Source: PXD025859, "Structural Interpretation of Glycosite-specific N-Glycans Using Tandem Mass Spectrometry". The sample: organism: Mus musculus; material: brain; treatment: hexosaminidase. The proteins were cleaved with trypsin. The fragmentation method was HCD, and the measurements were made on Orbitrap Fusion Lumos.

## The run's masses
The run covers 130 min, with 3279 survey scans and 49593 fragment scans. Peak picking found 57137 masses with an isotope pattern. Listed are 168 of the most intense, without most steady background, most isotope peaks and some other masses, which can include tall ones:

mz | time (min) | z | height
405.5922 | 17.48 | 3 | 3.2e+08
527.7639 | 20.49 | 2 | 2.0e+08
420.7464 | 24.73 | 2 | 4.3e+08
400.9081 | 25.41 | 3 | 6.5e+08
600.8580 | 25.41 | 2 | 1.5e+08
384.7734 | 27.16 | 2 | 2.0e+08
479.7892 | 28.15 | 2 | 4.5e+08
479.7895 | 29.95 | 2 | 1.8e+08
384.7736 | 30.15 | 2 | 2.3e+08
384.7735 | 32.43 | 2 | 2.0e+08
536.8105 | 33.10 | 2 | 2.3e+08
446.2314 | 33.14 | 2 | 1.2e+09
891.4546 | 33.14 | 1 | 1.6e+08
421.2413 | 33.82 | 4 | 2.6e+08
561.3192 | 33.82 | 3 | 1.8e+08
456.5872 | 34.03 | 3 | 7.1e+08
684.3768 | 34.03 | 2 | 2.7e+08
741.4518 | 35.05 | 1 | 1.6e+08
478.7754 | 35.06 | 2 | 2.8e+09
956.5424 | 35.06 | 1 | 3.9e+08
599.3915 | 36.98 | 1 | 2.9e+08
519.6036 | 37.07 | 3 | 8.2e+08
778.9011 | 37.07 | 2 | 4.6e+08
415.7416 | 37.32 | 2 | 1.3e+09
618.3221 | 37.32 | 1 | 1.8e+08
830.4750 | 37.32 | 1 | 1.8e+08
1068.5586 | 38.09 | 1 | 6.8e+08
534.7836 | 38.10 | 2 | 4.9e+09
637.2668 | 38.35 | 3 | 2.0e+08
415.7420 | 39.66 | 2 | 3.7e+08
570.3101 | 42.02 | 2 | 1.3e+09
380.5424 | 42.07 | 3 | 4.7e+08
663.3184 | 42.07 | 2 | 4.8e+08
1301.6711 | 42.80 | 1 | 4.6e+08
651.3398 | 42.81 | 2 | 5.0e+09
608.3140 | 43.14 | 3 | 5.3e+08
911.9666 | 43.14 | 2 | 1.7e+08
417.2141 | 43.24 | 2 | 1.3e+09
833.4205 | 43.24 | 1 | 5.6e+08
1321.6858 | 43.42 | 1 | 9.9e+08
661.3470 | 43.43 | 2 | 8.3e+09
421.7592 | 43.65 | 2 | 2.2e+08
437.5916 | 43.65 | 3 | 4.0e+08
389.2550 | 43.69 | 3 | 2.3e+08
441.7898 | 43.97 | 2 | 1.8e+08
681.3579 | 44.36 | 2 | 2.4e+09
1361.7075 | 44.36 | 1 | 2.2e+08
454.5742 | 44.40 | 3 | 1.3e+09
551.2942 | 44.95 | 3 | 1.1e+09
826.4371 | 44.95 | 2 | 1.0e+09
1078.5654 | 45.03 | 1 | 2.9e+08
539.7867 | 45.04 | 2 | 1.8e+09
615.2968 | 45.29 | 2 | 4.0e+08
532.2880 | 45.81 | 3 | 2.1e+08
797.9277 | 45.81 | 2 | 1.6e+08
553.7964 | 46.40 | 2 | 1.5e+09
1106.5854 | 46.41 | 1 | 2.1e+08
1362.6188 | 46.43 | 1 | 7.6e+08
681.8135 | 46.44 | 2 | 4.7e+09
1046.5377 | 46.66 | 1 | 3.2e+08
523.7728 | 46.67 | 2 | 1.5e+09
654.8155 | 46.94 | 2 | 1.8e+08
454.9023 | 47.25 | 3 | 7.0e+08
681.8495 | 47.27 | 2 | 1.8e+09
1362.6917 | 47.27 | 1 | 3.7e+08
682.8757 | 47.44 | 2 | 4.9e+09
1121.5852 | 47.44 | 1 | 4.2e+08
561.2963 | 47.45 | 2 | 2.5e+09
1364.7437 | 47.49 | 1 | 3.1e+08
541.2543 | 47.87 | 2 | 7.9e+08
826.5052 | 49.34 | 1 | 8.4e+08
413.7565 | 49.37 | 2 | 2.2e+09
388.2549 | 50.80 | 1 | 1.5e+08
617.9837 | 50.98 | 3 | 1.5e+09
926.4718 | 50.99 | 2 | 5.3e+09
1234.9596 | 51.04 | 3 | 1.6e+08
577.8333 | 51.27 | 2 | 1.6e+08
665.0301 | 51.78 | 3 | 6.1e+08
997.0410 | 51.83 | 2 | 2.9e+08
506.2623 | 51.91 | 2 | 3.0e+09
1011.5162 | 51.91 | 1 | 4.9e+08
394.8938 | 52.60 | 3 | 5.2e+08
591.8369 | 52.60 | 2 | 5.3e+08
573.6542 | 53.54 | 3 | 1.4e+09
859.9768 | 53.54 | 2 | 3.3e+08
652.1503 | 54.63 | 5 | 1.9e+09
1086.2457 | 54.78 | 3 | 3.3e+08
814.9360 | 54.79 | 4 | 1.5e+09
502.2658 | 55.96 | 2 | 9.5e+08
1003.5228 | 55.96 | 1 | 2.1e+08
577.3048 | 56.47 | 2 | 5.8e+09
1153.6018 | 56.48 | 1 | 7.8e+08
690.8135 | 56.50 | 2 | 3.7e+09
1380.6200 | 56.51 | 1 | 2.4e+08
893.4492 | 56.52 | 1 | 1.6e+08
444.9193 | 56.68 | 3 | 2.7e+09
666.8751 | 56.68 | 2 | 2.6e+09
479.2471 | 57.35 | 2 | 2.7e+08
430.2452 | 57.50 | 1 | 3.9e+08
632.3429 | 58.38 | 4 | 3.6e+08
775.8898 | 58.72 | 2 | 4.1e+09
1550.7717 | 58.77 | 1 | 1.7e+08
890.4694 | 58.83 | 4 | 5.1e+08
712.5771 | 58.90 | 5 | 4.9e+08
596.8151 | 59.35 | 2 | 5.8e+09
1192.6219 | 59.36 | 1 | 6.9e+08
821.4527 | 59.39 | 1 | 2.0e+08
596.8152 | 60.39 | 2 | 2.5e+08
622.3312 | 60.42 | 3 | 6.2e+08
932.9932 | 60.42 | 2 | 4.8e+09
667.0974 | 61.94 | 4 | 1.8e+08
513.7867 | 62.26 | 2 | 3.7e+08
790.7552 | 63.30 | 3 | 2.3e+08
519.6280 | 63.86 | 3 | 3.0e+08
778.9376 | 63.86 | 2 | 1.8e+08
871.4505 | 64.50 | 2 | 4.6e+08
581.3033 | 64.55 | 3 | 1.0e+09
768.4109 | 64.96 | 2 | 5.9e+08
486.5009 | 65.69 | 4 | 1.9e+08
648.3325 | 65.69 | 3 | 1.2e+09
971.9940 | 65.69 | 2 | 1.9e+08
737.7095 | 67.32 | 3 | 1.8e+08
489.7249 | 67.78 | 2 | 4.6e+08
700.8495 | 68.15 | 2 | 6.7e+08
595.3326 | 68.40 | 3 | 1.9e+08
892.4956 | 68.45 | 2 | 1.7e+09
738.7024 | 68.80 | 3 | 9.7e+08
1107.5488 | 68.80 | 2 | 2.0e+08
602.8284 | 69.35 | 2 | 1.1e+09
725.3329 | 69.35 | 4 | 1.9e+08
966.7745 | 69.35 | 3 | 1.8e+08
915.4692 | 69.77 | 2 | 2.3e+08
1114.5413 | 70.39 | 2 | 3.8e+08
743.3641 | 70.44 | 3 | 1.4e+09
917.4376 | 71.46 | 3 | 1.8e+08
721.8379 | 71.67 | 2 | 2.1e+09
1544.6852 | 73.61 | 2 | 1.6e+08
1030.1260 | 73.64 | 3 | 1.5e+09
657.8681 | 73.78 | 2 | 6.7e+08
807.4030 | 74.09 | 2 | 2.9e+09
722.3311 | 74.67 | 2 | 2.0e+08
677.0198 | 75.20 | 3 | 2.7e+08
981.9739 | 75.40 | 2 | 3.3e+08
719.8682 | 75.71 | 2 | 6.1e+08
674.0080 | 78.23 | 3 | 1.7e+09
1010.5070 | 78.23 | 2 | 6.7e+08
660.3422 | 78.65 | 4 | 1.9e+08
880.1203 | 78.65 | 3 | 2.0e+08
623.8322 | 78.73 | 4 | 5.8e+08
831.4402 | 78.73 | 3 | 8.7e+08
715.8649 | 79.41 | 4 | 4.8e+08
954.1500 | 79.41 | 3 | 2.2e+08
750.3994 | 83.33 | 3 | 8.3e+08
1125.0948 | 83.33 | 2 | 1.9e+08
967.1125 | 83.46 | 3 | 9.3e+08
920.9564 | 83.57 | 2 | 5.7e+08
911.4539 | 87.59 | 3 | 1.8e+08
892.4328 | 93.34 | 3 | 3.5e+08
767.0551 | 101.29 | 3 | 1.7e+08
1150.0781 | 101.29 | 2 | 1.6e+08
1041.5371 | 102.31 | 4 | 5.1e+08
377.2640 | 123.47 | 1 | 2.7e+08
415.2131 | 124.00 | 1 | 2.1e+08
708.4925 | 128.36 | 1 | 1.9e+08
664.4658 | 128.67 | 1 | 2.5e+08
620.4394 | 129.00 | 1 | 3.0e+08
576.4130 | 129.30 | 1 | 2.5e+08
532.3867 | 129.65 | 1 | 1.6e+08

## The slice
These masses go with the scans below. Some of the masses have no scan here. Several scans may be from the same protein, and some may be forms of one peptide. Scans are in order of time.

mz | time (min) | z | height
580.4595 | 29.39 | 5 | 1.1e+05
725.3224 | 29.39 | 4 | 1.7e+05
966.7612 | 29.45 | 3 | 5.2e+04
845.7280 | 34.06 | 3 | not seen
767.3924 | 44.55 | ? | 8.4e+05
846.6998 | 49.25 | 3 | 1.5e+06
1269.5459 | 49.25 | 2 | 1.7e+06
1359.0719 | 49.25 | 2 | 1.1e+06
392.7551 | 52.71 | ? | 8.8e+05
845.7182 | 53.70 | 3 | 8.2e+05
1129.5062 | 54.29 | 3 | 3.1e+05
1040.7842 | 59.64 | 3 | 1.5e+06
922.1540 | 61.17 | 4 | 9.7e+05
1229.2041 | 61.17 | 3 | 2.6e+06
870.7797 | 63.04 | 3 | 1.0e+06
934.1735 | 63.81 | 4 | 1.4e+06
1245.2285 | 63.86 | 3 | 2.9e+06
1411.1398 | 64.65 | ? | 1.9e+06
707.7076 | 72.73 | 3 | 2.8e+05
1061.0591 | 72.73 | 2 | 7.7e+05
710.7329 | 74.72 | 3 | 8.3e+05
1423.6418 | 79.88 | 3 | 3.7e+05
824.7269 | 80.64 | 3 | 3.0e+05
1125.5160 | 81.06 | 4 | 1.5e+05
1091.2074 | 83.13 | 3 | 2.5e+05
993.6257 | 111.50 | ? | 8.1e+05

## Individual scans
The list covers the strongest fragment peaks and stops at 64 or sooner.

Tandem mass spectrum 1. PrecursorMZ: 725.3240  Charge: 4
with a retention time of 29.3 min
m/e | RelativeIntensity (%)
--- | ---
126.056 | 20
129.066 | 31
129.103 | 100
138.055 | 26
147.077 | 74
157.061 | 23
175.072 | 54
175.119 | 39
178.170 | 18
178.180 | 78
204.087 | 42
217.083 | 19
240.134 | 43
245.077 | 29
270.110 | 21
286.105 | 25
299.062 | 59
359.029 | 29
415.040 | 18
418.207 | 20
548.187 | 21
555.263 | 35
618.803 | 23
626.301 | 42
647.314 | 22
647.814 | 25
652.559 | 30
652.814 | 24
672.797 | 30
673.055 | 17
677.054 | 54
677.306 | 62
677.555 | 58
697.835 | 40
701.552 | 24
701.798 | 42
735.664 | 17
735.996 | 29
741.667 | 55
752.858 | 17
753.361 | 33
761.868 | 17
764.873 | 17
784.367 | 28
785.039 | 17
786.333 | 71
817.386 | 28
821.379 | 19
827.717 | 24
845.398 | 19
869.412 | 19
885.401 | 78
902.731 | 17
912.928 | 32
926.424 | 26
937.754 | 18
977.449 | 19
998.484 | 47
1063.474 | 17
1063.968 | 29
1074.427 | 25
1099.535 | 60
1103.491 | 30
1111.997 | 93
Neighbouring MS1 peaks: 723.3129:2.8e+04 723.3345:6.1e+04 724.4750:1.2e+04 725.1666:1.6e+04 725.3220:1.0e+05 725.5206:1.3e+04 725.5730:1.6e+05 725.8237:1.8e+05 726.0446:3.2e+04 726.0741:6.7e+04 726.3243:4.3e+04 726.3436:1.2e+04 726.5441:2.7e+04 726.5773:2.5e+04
Assignments: a2 = 147.077, b2-H2O = 157.061, b2 = 175.072, y1 = 175.119, int(SE) = 217.083, int(ED) = 245.077, int(PGD) = 270.110, b3-H2O = 286.105, y3 = 418.207, b5 = 548.187, y4 = 555.263, y10++ = 618.803, y5 = 626.301, y11++ = 647.314, y11++ iso1 = 647.814, y12++ = 697.835, y20+++ = 741.667, y13-H2O++ = 752.858, y13-NH3++ = 753.361, y13++ = 761.868, y21+++ = 784.367, y6 = 786.333, y14-NH3++ = 817.386, y15++ = 869.412, y7 = 885.401, y16++ = 912.928, y25+++ = 937.754, y17++ = 977.449, y8 = 998.484, y19++ = 1063.474, y19++ iso1 = 1063.968, b10 = 1074.427, y9 = 1099.535, y20-NH3++ = 1103.491, y20++ = 1111.997
Putative peptide: SSEDEKPGDESSQQTGHTIVC[Carbamidomethyl]AHQDR
Estimated confidence: 0.99
From: Acyl-CoA-binding domain-containing protein 5 (Acbd5, Q5XG73)

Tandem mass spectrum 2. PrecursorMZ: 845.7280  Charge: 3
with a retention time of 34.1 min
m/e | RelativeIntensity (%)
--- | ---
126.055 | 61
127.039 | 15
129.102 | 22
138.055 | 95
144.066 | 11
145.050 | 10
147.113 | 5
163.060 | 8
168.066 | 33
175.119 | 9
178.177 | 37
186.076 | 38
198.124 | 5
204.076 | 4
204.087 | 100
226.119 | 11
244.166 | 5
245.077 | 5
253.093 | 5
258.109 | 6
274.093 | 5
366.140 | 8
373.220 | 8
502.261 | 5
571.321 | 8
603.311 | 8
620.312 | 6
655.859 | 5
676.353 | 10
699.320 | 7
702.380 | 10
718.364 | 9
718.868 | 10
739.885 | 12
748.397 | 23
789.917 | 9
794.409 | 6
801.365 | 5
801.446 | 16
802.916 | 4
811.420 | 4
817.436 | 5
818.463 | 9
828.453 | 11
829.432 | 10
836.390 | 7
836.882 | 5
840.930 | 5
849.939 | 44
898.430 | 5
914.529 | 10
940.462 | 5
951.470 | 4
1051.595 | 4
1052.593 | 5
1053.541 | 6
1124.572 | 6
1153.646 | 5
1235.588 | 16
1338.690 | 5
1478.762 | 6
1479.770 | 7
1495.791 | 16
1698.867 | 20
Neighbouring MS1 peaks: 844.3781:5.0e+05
Assignments: oxonium HexNAc fragment = 138.055, oxonium HexNAc fragment = 144.066, oxonium HexNAc-2H2O = 168.066, y1 = 175.119, oxonium HexNAc-H2O = 186.076, oxonium HexNAc = 204.087, oxonium HexHexNAc = 366.140, y3 = 373.220, y4 = 502.261, y5 = 603.311, y12++ = 655.859, y6 = 702.380, Y0++ = 748.397, b8 = 794.409, y7 = 801.446, Y1++ = 849.939, y8 = 914.529, Y2++ = 951.470, y9 = 1051.595, y9 iso1 = 1052.593, Y0 = 1495.791, Y1 = 1698.867
Putative peptide: ANGTTHLVVTEPTR, glycosylated (about 1038 Da of glycan, composition uncertain), taking the precursor as the M+1 isotope peak
Estimated confidence: 0.90
From: Contactin-3 (Cntn3, Q07409)

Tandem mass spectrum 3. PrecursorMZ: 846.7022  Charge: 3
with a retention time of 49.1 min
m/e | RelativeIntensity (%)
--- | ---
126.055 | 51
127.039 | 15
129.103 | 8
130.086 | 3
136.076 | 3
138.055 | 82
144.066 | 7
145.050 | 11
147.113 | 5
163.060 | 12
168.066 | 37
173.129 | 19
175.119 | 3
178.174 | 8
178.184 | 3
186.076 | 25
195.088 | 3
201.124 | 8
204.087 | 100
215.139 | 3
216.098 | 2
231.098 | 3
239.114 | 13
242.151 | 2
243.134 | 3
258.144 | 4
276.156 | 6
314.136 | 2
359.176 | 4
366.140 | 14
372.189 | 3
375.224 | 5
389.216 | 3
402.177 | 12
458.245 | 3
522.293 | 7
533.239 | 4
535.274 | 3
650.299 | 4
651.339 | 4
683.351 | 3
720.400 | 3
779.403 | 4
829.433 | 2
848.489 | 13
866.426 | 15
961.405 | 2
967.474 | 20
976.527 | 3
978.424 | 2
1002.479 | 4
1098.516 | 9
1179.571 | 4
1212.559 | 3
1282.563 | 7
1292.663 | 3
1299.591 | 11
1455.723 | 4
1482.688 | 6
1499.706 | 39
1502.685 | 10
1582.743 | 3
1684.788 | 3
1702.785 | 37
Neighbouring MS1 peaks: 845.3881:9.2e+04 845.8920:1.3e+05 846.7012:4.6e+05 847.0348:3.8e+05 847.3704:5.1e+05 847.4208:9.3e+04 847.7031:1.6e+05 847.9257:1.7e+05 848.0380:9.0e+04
Assignments: y1-H2O = 129.103, y1-NH3 = 130.086, oxonium HexNAc fragment = 138.055, oxonium HexNAc fragment = 144.066, y1 = 147.113, oxonium HexNAc-2H2O = 168.066, a2 = 173.129, oxonium HexNAc-H2O = 186.076, b2 = 201.124, oxonium HexNAc = 204.087, int(SQ) = 216.098, y2-H2O = 258.144, y2 = 276.156, oxonium HexHexNAc = 366.140, y3 = 375.224, y4 = 522.293, b5 = 533.239, y11++ = 650.299, y5 = 651.339, y7 = 866.426, y8 = 967.474, b9 = 978.424, y9 = 1098.516, y10 = 1212.559, y11-NH3 = 1282.563, y11 = 1299.591, Y0 = 1499.706, Y1 = 1702.785
Putative peptide: SISNMTSQEFVEK carrying about 1038 Da of N-glycan of unsettled composition
Estimated confidence: 0.90
From: Gamma-aminobutyric acid type B receptor subunit 1 (Gabbr1, Q9WV18)

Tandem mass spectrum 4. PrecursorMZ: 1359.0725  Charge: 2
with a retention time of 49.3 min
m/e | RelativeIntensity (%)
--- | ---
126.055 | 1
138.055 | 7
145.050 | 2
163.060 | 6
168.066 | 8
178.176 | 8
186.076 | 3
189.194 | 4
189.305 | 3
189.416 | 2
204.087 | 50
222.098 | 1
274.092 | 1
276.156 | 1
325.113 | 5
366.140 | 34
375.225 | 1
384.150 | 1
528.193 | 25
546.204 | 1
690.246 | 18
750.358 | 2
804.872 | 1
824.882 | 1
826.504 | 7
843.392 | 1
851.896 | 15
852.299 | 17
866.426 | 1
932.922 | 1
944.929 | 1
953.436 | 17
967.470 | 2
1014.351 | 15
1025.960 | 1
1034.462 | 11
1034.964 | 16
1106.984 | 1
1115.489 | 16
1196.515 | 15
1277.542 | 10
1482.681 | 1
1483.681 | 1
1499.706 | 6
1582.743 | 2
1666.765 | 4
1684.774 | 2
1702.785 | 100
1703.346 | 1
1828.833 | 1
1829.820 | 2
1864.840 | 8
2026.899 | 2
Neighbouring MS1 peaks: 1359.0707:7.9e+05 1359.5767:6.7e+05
Assignments: oxonium HexNAc fragment = 138.055, oxonium HexNAc-2H2O = 168.066, oxonium HexNAc-H2O = 186.076, oxonium HexNAc = 204.087, y2 = 276.156, oxonium HexHexNAc = 366.140, y3 = 375.225, oxonium Hex2HexNAc = 528.193, y7 = 866.426, Y1+Fuc++ = 932.922, y8 = 967.470, Y2+Fuc++ = 1034.462, Y2+Fuc++ iso1 = 1034.964, Y1+Fuc = 1864.840
Putative peptide: SISN[Glycan:HexNAc2Hex4Fuc1]M[Oxidation]TSQEFVEK selected as M+1
Estimated confidence: 0.90
From: Gamma-aminobutyric acid type B receptor subunit 1 (Gabbr1, Q9WV18)

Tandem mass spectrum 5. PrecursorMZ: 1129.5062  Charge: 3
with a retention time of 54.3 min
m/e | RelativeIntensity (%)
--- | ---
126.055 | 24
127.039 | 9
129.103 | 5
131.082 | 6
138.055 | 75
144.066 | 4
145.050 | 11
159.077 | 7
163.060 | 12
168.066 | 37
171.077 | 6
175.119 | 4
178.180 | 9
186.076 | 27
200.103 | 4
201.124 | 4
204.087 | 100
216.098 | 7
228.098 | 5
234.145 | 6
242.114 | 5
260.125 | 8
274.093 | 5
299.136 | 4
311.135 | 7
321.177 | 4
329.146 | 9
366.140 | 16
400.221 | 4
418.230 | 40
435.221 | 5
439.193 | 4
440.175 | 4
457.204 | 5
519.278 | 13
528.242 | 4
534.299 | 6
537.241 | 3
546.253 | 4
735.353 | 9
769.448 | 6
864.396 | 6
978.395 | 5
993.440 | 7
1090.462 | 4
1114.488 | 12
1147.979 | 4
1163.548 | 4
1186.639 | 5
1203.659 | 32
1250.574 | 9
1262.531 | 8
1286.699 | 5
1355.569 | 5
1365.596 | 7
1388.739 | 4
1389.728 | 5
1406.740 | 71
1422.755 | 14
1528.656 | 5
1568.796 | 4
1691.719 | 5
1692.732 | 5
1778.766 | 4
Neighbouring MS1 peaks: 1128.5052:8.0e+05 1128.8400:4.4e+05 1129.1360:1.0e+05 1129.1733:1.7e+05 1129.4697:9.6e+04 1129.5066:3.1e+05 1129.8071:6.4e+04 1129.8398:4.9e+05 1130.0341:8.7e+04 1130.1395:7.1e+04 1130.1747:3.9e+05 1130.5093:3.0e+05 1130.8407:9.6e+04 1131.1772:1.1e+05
Assignments: y1-H2O = 129.103, a2 = 131.082, b2 = 159.077, y2 = 234.145, b3-H2O = 242.114, b3 = 260.125, y3 = 321.177, b4-H2O = 329.146, y4-H2O = 400.221, y4 = 418.230, b5-H2O = 457.204, y5 = 519.278, b6-H2O = 528.242, int(PSQHS) = 537.241, b6 = 546.253, y7 = 735.353, y8 = 864.396, y9 = 993.440, y20++ = 1114.488, y11 = 1163.548, y12 = 1250.574, y13 = 1365.596, y14 = 1528.656, y15 = 1691.719, y15 iso1 = 1692.732, y16 = 1778.766
Putative peptide: SATSQAQELQDPSQHSYYDSGLEESETPSSK
Estimated confidence: 0.99
From: Protocadherin 1 (Pcdh1, F7BJK1)

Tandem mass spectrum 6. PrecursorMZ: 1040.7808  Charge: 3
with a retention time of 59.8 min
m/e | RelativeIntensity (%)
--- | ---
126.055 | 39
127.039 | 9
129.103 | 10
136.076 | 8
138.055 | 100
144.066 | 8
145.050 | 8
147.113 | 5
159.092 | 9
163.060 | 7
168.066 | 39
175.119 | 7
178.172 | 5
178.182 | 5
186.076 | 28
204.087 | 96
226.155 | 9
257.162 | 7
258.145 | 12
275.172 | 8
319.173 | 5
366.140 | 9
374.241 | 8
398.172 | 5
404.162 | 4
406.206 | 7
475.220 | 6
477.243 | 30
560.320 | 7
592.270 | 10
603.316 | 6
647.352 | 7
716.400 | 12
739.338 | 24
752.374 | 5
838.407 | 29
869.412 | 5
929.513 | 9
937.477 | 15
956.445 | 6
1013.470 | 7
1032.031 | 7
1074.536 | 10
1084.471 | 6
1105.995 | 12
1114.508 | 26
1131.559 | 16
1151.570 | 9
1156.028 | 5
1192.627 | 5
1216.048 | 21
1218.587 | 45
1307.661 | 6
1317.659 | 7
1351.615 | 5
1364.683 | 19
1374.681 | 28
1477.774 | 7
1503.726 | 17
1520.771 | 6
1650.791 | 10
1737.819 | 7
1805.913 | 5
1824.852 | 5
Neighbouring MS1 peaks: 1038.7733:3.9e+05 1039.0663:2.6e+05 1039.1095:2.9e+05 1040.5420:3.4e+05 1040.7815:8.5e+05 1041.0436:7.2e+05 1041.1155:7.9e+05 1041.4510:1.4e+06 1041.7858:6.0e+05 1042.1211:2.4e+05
Assignments: no ion series assigned
Putative peptide: unassigned

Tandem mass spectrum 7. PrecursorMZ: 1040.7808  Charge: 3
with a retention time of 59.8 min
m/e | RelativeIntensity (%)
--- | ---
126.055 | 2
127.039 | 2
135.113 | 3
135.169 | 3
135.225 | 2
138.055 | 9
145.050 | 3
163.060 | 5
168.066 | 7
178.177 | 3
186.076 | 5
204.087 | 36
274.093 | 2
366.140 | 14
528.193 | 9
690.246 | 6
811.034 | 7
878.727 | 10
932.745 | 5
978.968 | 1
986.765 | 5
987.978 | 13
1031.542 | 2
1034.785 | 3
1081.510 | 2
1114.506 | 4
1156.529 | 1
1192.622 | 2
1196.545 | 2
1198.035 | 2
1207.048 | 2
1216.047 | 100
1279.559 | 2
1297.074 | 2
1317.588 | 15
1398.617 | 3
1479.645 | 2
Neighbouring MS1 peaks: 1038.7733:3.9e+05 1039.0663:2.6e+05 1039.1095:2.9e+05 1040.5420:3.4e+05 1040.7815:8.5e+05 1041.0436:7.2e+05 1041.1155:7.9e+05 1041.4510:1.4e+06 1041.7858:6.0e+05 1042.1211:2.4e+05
Assignments: no ion series assigned
Putative peptide: unassigned

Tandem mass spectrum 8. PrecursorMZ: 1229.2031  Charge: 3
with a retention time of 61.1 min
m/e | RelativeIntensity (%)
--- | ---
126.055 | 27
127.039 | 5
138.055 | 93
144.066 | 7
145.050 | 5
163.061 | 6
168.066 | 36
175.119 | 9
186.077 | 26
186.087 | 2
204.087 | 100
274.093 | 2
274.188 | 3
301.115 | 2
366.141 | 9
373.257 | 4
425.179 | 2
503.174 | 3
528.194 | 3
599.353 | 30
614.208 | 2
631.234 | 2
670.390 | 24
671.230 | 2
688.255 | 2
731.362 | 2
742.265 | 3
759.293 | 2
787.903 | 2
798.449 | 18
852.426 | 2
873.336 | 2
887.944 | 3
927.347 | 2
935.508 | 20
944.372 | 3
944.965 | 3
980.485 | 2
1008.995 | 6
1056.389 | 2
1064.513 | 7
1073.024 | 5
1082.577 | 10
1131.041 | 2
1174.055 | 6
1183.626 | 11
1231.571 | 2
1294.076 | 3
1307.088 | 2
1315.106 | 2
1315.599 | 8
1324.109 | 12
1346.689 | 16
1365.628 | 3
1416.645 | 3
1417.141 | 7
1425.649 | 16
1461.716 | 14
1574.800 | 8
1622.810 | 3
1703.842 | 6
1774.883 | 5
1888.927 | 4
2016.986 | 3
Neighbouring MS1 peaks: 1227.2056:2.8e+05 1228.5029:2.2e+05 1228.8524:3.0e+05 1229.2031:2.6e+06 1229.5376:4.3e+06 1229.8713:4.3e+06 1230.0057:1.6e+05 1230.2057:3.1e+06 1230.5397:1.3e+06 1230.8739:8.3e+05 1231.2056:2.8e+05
Assignments: oxonium HexNAc fragment = 138.055, oxonium HexNAc fragment = 144.066, oxonium HexNAc-2H2O = 168.066, y1 = 175.119, oxonium HexNAc-H2O = 186.077, b2 = 186.087, oxonium HexNAc = 204.087, y2 = 274.188, b3 = 301.115, oxonium HexHexNAc = 366.141, y3 = 373.257, b5 = 503.174, oxonium Hex2HexNAc = 528.194, y5 = 599.353, b6-NH3 = 614.208, b6 = 631.234, y6 = 670.390, b7-NH3 = 671.230, b7 = 688.255, y12++ = 731.362, b8-NH3 = 742.265, b8 = 759.293, y13++ = 787.903, y7 = 798.449, y14++ = 852.426, b9 = 873.336, y15++ = 887.944, b10-NH3 = 927.347, y8 = 935.508, b10 = 944.372, y16++ = 944.965, y17++ = 980.485, y18++ = 1008.995, b11-NH3 = 1056.389, y19-NH3++ = 1064.513, y19++ = 1073.024, y9 = 1082.577, y21++ = 1174.055, y10 = 1183.626, y22++ = 1231.571, Y0++ = 1324.109, y11 = 1346.689, Y1++ = 1425.649, y12 = 1461.716, y13 = 1574.800, y14 = 1703.842, y15 = 1774.883, y16 = 1888.927, y18 = 2016.986
Putative peptide: ANDSDQGANAEIDYTFHQAPEVVR, glycosylated (about 1038 Da of glycan, composition uncertain)
Estimated confidence: 0.90
From: Protocadherin 1 (Pcdh1, F7BJK1)

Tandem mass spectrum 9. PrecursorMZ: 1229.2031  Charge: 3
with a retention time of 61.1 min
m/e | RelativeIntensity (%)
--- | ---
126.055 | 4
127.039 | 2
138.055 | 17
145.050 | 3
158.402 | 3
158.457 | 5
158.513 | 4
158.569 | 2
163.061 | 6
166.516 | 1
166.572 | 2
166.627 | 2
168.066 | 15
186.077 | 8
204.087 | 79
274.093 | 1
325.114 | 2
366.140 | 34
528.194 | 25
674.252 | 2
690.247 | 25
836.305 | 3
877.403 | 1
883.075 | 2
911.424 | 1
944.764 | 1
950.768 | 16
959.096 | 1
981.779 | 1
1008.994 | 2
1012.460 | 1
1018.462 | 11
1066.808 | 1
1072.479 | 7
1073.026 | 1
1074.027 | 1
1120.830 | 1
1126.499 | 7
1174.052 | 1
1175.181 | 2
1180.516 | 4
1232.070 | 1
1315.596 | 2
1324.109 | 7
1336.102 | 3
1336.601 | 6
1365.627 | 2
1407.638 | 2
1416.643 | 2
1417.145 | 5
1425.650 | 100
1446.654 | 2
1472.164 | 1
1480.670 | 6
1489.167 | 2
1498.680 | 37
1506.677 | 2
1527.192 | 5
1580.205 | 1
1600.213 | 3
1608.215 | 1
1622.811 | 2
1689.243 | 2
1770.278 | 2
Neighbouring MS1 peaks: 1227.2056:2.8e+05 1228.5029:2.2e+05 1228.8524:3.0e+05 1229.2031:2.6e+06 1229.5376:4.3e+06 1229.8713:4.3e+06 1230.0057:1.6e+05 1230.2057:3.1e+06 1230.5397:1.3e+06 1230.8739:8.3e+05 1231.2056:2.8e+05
Assignments: no ion series assigned
Putative peptide: no reliable match

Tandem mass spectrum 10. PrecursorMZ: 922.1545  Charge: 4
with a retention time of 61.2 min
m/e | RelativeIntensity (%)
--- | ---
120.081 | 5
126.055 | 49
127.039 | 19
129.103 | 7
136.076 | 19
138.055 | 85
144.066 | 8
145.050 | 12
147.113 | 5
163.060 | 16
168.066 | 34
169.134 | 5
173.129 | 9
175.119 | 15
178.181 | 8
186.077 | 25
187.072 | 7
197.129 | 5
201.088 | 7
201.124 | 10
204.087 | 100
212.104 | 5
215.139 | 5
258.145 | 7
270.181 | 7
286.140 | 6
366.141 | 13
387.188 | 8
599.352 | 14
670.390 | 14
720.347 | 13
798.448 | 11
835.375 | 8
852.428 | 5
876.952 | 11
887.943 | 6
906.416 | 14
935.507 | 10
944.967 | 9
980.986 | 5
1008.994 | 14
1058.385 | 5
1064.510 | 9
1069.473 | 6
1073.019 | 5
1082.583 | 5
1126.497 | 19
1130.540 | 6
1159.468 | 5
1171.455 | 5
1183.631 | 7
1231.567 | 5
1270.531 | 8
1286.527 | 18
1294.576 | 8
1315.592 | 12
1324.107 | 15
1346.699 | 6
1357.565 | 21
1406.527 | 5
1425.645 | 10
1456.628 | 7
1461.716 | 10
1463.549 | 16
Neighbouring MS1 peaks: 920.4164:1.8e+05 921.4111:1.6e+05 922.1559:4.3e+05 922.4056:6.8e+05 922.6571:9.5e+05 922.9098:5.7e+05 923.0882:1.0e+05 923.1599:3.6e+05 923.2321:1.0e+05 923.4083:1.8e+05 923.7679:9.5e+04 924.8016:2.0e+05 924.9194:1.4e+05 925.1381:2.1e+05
Assignments: Imm-F = 120.081, Imm-Y = 136.076, oxonium HexNAc fragment = 138.055, oxonium HexNAc fragment = 144.066, oxonium HexNAc-2H2O = 168.066, y1 = 175.119, oxonium HexNAc-H2O = 186.077, int(AE) = 201.088, oxonium HexNAc = 204.087, oxonium HexHexNAc = 366.141, y5 = 599.352, y6 = 670.390, y7 = 798.448, y14++ = 852.428, y15++ = 887.943, y8 = 935.507, y16++ = 944.967, y18++ = 1008.994, y19-NH3++ = 1064.510, y19++ = 1073.019, y9 = 1082.583, Y4+++ = 1126.497, y20++ = 1130.540, y10 = 1183.631, y22++ = 1231.567, Y0++ = 1324.107, y11 = 1346.699, Y1++ = 1425.645, y12 = 1461.716
Putative peptide: ANDSDQGANAEIDYTFHQAPEVVR carrying about 1038 Da of N-glycan of unsettled composition
Estimated confidence: 0.90
From: Protocadherin 1 (Pcdh1, F7BJK1)

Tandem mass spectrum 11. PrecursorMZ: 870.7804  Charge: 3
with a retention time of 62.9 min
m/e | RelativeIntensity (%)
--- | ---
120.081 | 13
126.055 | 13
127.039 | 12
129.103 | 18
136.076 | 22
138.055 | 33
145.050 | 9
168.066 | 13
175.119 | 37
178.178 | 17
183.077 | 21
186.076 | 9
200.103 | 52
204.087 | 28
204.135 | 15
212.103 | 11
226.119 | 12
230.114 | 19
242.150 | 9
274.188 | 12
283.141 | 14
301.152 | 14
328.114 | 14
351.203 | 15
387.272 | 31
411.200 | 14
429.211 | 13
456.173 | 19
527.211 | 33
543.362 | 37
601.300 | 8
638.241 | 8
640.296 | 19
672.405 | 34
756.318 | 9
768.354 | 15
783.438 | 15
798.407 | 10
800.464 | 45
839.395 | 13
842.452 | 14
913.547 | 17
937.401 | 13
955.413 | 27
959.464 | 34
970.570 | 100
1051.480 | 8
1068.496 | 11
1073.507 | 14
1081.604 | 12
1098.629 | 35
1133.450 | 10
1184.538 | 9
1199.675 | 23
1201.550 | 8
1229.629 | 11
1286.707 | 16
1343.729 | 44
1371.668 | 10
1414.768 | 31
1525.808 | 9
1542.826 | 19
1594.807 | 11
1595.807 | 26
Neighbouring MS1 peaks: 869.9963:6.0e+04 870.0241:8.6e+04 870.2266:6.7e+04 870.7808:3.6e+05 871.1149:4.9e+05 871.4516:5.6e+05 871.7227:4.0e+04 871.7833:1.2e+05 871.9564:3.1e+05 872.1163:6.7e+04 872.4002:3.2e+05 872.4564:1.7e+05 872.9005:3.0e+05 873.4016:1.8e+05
Assignments: y1 = 175.119, b2-NH3 = 183.077, b2 = 200.103, int(QT-H2O) = 212.103, int(QP) = 226.119, int(QT) = 230.114, int(IQ) = 242.150, y2 = 274.188, b3-H2O = 283.141, b3 = 301.152, int(PDD) = 328.114, y3 = 387.272, b4-H2O = 411.200, b4 = 429.211, int(QPDD) = 456.173, int(PDDQA) = 527.211, y5 = 543.362, int(PDDQAI) = 640.296, y6 = 672.405, b7 = 756.318, y7-NH3 = 783.438, y7 = 800.464, y8 = 913.547, b9-H2O = 937.401, b9 = 955.413, y9 = 970.570, b10-NH3 = 1051.480, b10 = 1068.496, y10-NH3 = 1081.604, y10 = 1098.629, y11 = 1199.675, y12 = 1286.707, y13 = 1343.729, y14 = 1414.768, y15-NH3 = 1525.808, y15 = 1542.826
Putative peptide: AQTQPDDQAIQAGSTQGLQEGVLVR
Estimated confidence: 0.99
From: A-kinase anchor protein 5 (Akap5, D3YVF0)

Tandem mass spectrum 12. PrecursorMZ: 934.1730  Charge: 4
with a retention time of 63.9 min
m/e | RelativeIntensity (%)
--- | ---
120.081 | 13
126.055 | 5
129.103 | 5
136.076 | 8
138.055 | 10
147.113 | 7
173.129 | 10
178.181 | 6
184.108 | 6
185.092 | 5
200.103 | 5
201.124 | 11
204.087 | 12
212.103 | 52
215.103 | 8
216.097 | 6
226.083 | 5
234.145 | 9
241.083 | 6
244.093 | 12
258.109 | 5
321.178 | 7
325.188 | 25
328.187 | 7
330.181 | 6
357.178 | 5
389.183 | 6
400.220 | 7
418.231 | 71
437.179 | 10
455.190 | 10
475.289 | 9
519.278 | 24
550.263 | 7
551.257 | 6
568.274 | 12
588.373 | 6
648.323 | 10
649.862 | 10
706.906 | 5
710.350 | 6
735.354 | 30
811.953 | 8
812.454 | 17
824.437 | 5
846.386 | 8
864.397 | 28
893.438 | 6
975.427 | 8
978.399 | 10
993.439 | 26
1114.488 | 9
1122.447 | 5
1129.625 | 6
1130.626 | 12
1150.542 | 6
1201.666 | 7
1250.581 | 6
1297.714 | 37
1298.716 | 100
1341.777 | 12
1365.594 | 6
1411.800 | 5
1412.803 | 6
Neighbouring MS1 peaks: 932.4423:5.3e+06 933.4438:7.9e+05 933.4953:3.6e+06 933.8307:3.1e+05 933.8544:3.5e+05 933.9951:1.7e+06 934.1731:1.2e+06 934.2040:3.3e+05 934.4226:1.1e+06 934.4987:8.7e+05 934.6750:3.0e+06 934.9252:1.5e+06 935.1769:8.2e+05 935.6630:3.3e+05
Compared with scan 5, the neutral mass is about 347.17 Da heavier. Recurring here: scan 5's y4, y5, y7, y8, y9, y12, y13 and y20++. Moved by the same mass: that scan's b6 to 893.438 (b9 here).
Assignments: Imm-F = 120.081, y1-H2O = 129.103, Imm-Y = 136.076, y1 = 147.113, a2 = 173.129, b2 = 201.124, y2 = 234.145, y3 = 321.178, b3-H2O = 330.181, int(LQD) = 357.178, y4-H2O = 400.220, y4 = 418.231, y5 = 519.278, y6 = 648.323, y7 = 735.354, y8-H2O = 846.386, y8 = 864.397, b9 = 893.438, y9-H2O = 975.427, y9 = 993.439, y20++ = 1114.488, b11 = 1150.542, y12 = 1250.581, y13 = 1365.594
Putative peptide: VTFSATSQAQELQDPSQHSYYDSGLEESETPSSK
Estimated confidence: 0.90
From: Protocadherin 1 (Pcdh1, F7BJK1)
Looks chimeric with: ENPNLPAGQENIITAGVK (2+), giving b2 = 244.093, b4 = 455.190, y5 = 475.289, b5 = 568.274, y6 = 588.373, y11 = 1129.625, y13 = 1297.714

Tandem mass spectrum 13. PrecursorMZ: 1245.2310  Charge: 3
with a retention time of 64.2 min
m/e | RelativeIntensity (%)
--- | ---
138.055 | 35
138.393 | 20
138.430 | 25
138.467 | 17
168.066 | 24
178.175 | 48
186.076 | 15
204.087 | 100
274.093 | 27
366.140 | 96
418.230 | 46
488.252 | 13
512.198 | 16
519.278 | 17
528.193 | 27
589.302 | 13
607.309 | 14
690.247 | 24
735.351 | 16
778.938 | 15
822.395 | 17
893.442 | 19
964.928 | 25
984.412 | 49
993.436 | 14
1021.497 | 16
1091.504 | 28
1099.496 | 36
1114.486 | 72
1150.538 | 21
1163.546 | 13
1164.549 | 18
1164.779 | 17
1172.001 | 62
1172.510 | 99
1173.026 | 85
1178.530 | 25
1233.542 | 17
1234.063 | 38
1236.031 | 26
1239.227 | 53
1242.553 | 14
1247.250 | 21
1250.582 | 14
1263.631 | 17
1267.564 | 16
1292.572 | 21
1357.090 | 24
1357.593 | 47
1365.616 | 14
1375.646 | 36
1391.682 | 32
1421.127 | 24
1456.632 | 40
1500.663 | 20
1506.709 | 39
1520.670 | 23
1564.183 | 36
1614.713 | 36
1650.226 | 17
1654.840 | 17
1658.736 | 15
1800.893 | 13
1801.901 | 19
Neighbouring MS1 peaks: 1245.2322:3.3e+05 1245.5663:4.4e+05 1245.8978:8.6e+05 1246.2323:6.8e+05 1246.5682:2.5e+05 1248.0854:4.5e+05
The same neutral mass as scan 12, at another charge and at about the same time. Recurring here: scan 12's b11, y4, y5, y7, y9, y12, y13 and y20++.
Assignments: y4 = 418.230, b5-H2O = 488.252, y5 = 519.278, b6-H2O = 589.302, b6 = 607.309, y7 = 735.351, b8 = 822.395, b9 = 893.442, y9 = 993.436, b10 = 1021.497, y20++ = 1114.486, b11 = 1150.538, y11 = 1163.546, y11 iso1 = 1164.549, y21++ = 1172.001, y21++ iso1 = 1172.510, y12-NH3 = 1233.542, y22++ = 1236.031, precursor-H2O+++ = 1239.227, b22++ = 1242.553, y12 = 1250.582, b12 = 1263.631, y23++ = 1292.572, y24++ = 1357.090, y24++ iso1 = 1357.593, y13 = 1365.616, b13 = 1391.682, y25++ = 1421.127, y26++ = 1456.632, b14 = 1506.709, y27++ = 1520.670, y28++ = 1564.183, y29++ = 1614.713, y30++ = 1650.226, b30++ = 1658.736
Putative peptide: VTFSATSQAQELQDPSQHSYYDSGLEESETPSSK
Estimated confidence: 0.99
From: Protocadherin 1 (Pcdh1, F7BJK1)

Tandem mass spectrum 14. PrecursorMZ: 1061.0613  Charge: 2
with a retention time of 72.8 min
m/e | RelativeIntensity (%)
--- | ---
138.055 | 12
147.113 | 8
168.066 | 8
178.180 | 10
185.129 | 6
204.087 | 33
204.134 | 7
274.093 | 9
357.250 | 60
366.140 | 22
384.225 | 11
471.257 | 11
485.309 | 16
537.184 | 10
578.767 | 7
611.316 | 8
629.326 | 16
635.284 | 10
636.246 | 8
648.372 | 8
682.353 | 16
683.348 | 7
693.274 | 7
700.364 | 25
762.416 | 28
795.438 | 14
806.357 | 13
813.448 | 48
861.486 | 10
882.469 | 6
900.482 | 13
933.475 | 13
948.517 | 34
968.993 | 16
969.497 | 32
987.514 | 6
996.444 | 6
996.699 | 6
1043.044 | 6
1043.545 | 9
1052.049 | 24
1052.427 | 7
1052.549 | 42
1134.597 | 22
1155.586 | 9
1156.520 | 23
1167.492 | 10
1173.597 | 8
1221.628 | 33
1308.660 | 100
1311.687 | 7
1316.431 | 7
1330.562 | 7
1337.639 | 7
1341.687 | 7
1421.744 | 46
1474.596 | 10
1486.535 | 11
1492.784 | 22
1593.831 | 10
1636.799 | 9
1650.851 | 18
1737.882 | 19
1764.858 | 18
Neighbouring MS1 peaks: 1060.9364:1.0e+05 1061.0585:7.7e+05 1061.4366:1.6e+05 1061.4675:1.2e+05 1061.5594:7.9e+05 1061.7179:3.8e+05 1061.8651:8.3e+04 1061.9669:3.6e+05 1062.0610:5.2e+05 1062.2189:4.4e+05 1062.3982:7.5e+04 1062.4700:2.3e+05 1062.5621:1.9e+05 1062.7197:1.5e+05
Assignments: y1 = 147.113, b2 = 185.129, y3 = 357.250, b4 = 384.225, b5 = 471.257, y4 = 485.309, y10++ = 611.316, b7 = 629.326, y5 = 648.372, b8-H2O = 682.353, b8 = 700.364, y6 = 762.416, b9-H2O = 795.438, b9 = 813.448, y7 = 861.486, b10-H2O = 882.469, b10 = 900.482, y17++ = 933.475, y8 = 948.517, y18++ = 968.993, b11-H2O = 969.497, b11 = 987.514, precursor-H2O++ = 1052.049, precursor-NH3++ = 1052.549, y9 = 1134.597, b12-H2O = 1155.586, b12 = 1173.597, y10 = 1221.628, y11 = 1308.660, b14-H2O = 1341.687, y12 = 1421.744, y13 = 1492.784, y14 = 1593.831, b16 = 1636.799, y15 = 1650.851, y16 = 1737.882, b17 = 1764.858
Putative peptide: AIAQSGTAISSWSVNYQPLK
Estimated confidence: 0.99
From: Neuroligin-2 (Nlgn2, Q69ZK9)

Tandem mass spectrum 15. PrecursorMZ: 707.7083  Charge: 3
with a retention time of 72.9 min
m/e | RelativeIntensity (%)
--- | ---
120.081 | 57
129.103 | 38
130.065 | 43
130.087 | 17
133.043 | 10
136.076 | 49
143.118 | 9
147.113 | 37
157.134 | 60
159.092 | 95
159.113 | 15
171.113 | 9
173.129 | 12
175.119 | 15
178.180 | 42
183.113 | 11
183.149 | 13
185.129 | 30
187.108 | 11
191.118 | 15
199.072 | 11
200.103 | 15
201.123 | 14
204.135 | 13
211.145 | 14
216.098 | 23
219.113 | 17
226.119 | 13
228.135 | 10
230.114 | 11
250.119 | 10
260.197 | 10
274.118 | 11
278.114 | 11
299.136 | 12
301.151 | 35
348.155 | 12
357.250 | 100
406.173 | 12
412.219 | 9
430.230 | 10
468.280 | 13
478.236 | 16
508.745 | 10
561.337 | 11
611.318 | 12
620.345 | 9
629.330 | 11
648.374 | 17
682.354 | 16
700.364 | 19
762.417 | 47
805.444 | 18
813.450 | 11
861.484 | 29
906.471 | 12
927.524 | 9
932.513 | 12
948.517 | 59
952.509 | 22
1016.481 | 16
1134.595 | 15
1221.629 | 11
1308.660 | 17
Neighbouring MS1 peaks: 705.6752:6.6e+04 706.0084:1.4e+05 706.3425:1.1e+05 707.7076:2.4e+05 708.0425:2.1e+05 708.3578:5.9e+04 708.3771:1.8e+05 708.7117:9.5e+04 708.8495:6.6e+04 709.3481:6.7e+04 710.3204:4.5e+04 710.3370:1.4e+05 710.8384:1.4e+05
The same neutral mass as scan 14, in a different charge state and at about the same time. The peaks in common include scan 14's y5, y6, y7, y8, y9, y10, y10++ and y11.
Assignments: y1-H2O = 129.103, y1-NH3 = 130.087, Imm-Y = 136.076, y1 = 147.113, a2 = 157.134, Imm-W = 159.092, int(SV-CO) = 159.113, int(IS-CO) = 173.129, int(IS-H2O) = 183.113, int(PL-CO) = 183.149, b2 = 185.129, int(SV) = 187.108, int(AQ) = 200.103, int(IS) = 201.123, int(PL) = 211.145, int(QS) = 216.098, int(QP) = 226.119, int(GTA) = 230.114, int(NY-CO) = 250.119, y2 = 260.197, int(SW) = 274.118, int(NY) = 278.114, int(SVN) = 301.151, y3 = 357.250, int(NYQ) = 406.173, y4-NH3 = 468.280, y10++ = 611.318, b7 = 629.330, y5 = 648.374, b8-H2O = 682.354, b8 = 700.364, y6 = 762.417, b9 = 813.450, y7 = 861.484, y8 = 948.517, y9 = 1134.595, y10 = 1221.629, y11 = 1308.660
Putative peptide: AIAQSGTAISSWSVNYQPLK
Estimated confidence: 0.99
From: Neuroligin-2 (Nlgn2, Q69ZK9)

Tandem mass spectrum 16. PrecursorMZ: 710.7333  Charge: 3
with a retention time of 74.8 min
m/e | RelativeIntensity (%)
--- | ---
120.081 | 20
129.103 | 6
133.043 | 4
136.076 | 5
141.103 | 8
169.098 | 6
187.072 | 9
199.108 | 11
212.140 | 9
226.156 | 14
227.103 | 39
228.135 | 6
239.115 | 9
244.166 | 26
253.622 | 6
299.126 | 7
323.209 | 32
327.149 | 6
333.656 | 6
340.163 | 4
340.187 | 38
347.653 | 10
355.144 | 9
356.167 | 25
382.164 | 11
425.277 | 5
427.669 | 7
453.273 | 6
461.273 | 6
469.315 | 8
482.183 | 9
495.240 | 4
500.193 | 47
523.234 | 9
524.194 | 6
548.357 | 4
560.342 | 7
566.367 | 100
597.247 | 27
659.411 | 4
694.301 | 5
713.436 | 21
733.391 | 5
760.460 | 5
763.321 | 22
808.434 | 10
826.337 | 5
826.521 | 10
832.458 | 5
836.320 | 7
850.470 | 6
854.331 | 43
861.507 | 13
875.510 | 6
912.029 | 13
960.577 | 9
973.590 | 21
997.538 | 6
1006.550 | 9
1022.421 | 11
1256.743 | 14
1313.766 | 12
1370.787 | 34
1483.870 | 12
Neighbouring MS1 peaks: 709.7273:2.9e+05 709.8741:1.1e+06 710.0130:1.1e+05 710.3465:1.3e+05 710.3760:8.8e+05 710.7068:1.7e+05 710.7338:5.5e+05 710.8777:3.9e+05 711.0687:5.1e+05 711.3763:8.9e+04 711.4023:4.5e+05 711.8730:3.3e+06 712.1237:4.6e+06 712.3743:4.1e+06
Assignments: y1-H2O = 129.103, y5 = 461.273, y6 = 560.342, y7 = 659.411, y8 = 760.460, y9 = 861.507, y10 = 960.577
Putative peptide: SGTVTVAQQAQVVTTVVGGVTK
Estimated confidence: 0.90
From: Host cell factor 1 (Hcfc1, Q61191)

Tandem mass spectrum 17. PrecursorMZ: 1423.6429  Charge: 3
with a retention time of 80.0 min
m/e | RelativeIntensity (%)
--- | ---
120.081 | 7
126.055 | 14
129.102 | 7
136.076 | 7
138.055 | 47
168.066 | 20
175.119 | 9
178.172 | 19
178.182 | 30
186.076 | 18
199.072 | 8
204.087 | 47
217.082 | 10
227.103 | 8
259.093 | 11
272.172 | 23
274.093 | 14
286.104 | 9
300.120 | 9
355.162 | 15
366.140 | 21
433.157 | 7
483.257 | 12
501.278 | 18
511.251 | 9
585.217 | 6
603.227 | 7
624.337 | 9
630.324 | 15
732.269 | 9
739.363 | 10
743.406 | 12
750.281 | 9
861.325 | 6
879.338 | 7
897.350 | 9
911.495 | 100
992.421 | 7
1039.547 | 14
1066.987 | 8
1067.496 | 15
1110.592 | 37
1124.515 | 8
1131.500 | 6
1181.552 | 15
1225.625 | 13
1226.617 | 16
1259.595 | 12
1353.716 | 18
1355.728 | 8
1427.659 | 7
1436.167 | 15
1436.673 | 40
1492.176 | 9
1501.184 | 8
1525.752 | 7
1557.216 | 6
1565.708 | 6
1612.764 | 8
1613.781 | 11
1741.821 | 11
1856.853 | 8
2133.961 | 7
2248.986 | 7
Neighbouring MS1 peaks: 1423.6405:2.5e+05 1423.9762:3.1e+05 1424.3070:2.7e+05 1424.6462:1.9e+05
Assignments: no ion series assigned
Putative peptide: unidentified

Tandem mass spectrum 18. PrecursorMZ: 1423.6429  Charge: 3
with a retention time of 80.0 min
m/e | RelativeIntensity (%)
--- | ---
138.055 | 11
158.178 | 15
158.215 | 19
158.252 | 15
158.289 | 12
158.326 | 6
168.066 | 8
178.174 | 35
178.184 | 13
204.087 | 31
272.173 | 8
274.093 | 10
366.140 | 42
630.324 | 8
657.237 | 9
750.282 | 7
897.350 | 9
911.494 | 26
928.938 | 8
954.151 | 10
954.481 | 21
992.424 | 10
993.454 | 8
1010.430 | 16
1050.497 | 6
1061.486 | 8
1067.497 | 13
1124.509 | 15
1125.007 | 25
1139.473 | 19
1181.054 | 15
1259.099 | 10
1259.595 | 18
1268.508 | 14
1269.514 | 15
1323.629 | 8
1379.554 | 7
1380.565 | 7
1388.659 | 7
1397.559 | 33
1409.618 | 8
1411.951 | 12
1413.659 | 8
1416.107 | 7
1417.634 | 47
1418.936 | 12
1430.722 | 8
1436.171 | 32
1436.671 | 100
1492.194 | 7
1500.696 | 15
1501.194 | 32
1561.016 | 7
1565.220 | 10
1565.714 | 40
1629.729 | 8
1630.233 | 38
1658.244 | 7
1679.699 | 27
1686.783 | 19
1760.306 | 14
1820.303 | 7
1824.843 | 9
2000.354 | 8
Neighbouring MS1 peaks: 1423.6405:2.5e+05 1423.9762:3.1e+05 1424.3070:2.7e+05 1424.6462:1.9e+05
Assignments: y2 = 272.173, y5 = 630.324, b7 = 750.282, b8 = 897.350, y8 = 911.494, y17++ = 928.938, b9-H2O = 992.424, y18++ = 993.454, b9 = 1010.430, y20++ = 1124.509, y20++ iso1 = 1125.007, b10 = 1139.473, y21++ = 1181.054, y23++ = 1259.099, y23++ iso1 = 1259.595, b11 = 1268.508, b11 iso1 = 1269.514, y24++ = 1323.629, b12-H2O = 1379.554, b12-H2O iso1 = 1380.565, b12 = 1397.559, precursor-H2O+++ = 1417.634, y26++ = 1436.671, y27-H2O++ = 1492.194, y27++ = 1501.194, y28++ = 1565.714, y29++ = 1630.233, b30++ = 1679.699, y30++ = 1686.783, y31++ = 1760.306, b33++ = 1820.303, y32++ = 1824.843
Putative peptide: TSESSEEFLEEEPEQ[Deamidated]GVIDFEDESGDKDAQPALETQPR
Estimated confidence: 0.85
From: Soluble lamin-associated protein of 75 kDa (Fam169a, Q5XG69)

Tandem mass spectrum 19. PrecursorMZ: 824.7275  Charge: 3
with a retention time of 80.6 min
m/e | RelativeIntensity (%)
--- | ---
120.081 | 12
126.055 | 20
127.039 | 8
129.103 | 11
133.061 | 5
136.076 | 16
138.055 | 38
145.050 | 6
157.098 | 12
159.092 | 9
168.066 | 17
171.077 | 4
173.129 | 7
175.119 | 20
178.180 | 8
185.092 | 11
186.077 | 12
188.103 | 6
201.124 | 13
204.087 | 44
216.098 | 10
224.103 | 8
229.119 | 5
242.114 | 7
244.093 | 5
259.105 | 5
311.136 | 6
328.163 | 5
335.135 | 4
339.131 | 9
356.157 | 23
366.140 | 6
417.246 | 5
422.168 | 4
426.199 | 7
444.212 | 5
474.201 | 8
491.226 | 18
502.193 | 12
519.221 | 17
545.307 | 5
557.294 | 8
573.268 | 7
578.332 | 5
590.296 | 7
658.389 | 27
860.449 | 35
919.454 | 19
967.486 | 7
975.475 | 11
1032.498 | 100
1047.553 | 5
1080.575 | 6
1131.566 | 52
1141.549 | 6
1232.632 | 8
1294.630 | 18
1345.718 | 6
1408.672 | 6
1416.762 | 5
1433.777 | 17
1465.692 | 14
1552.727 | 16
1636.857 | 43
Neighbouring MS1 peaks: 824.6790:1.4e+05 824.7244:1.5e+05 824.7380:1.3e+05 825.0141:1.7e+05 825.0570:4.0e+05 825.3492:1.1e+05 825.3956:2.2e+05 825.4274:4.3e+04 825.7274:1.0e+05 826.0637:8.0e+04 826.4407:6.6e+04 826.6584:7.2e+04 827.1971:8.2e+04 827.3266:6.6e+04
Assignments: Imm-F = 120.081, oxonium HexNAc fragment = 138.055, oxonium HexNAc-2H2O = 168.066, y1 = 175.119, oxonium HexNAc-H2O = 186.077, a2 = 201.124, oxonium HexNAc = 204.087, b2 = 229.119, oxonium HexHexNAc = 366.140, b4-H2O = 426.199, b4 = 444.212, b5 = 557.294, y7-NH3 = 860.449, Y0 = 1433.777, Y1 = 1636.857
Putative peptide: DITNLINNTFIR plus an N-glycan near 1038 Da; its composition is open
Estimated confidence: 0.90
From: Sortilin (Sort1, Q6PHU5)

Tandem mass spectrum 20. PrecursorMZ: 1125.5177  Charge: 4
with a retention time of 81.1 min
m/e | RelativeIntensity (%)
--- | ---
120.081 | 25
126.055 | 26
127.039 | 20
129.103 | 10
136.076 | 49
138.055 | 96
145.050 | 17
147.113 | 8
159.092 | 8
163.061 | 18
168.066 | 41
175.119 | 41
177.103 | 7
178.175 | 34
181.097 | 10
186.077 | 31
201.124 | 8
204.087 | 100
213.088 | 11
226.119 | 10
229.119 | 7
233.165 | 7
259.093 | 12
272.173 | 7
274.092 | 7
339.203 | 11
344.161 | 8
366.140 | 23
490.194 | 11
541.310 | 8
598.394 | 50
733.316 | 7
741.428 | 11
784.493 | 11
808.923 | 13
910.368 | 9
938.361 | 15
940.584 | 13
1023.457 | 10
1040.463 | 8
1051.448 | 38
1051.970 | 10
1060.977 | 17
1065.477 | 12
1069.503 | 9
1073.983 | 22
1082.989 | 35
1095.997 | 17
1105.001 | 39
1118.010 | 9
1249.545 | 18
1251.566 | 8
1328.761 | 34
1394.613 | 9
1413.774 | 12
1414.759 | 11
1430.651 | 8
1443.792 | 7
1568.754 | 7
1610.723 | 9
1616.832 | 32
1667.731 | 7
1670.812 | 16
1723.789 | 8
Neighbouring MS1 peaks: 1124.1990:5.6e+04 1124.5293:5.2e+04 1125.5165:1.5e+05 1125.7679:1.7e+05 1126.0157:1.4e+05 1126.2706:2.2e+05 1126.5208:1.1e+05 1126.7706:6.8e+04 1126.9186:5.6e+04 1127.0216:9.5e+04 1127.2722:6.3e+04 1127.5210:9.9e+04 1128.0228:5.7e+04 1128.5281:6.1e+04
Assignments: no ion series assigned
Putative peptide: not identified

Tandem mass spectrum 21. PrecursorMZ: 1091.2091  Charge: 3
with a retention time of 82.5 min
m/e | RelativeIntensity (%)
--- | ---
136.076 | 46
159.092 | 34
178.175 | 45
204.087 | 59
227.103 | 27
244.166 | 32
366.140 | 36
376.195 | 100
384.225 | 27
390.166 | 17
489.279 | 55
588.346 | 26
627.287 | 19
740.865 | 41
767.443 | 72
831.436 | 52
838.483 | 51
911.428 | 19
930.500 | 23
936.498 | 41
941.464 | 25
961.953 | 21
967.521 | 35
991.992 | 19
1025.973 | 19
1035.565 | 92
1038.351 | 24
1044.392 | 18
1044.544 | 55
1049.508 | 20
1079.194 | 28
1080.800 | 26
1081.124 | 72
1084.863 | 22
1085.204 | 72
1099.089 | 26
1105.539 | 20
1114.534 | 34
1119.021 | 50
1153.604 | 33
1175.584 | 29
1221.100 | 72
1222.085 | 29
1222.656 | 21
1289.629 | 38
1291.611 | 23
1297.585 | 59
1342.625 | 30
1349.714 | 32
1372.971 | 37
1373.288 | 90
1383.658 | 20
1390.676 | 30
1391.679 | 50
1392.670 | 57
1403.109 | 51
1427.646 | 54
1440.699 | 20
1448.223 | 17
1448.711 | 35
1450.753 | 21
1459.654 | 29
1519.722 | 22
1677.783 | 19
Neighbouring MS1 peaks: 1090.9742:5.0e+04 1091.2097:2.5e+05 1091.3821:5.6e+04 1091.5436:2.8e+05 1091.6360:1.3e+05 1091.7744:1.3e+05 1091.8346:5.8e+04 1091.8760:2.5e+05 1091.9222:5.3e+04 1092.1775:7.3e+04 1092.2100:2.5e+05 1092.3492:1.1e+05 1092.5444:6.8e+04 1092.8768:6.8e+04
Assignments: Imm-W = 159.092, y3 = 376.195, y4 = 489.279, y5 = 588.346, b5 = 627.287, y7 = 831.436, y8 = 930.500, b8 = 936.498, b9 = 1035.565, y9 = 1044.544, precursor-H2O+++ = 1084.863, precursor-NH3+++ = 1085.204, y10 = 1175.584, y11 = 1289.629, b11 = 1349.714, y12 = 1390.676, b25++ = 1391.679, b26++ = 1448.223, b12 = 1450.753
Putative peptide: LNDHFPLVVWQTGSGTQTNMNVNEVISNR selected as M+1
Estimated confidence: 0.90
From: Fumarate hydratase, mitochondrial (Fh, P97807)

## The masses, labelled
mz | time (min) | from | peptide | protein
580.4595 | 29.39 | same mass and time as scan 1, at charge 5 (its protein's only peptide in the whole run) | SSEDEKPGDESSQQTGHTIVC[Carbamidomethyl]AHQDR | Acbd5 (rests on one peptide)
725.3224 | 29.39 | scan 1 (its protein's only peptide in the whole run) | SSEDEKPGDESSQQTGHTIVC[Carbamidomethyl]AHQDR | Acbd5 (rests on one peptide)
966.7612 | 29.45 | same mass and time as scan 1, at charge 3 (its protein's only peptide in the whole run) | SSEDEKPGDESSQQTGHTIVC[Carbamidomethyl]AHQDR | Acbd5 (rests on one peptide)
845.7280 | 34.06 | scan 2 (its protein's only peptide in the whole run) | ANGTTHLVVTEPTR plus an N-glycan near 1038 Da; its composition is open, taking the precursor as the M+1 isotope peak | Cntn3 (rests on one peptide)
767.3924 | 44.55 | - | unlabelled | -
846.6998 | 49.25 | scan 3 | SISNMTSQEFVEK with an N-glycan of about 1038 Da, composition not settled | Gabbr1
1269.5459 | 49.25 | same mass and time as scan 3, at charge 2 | SISNMTSQEFVEK with an N-glycan of about 1038 Da, composition not settled | Gabbr1
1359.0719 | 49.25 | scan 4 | SISN[Glycan:HexNAc2Hex4Fuc1]M[Oxidation]TSQEFVEK selected as M+1 | Gabbr1
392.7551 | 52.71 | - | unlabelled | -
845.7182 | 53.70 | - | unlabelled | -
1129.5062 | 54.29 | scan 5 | SATSQAQELQDPSQHSYYDSGLEESETPSSK | Pcdh1
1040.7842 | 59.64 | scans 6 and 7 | unlabelled | -
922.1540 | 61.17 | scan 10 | ANDSDQGANAEIDYTFHQAPEVVR, glycosylated (about 1038 Da of glycan, composition uncertain) | Pcdh1
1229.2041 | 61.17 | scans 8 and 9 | ANDSDQGANAEIDYTFHQAPEVVR, glycosylated (about 1038 Da of glycan, composition uncertain) | Pcdh1
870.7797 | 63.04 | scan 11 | AQTQPDDQAIQAGSTQGLQEGVLVR | Akap5
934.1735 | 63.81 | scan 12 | VTFSATSQAQELQDPSQHSYYDSGLEESETPSSK | Pcdh1
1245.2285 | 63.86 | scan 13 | VTFSATSQAQELQDPSQHSYYDSGLEESETPSSK | Pcdh1
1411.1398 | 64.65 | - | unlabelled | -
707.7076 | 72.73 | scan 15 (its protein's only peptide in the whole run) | AIAQSGTAISSWSVNYQPLK | Nlgn2 (rests on one peptide)
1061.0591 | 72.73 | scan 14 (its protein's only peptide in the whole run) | AIAQSGTAISSWSVNYQPLK | Nlgn2 (rests on one peptide)
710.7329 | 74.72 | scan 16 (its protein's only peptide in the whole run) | SGTVTVAQQAQVVTTVVGGVTK | Hcfc1 (rests on one peptide)
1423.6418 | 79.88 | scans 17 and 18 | TSESSEEFLEEEPEQ[Deamidated]GVIDFEDESGDKDAQPALETQPR | Fam169a
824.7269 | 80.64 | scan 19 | DITNLINNTFIR plus an N-glycan near 1038 Da; its composition is open | Sort1
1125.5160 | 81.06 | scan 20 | unlabelled | -
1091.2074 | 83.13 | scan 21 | LNDHFPLVVWQTGSGTQTNMNVNEVISNR selected as M+1 | Fh
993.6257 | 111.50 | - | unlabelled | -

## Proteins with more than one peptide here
- Scans 5, 8, 10, 12 and 13: 3 peptides of Protocadherin 1 (Pcdh1, F7BJK1). These scans cover residues 143-166 and 878-911 of its 1077 residues.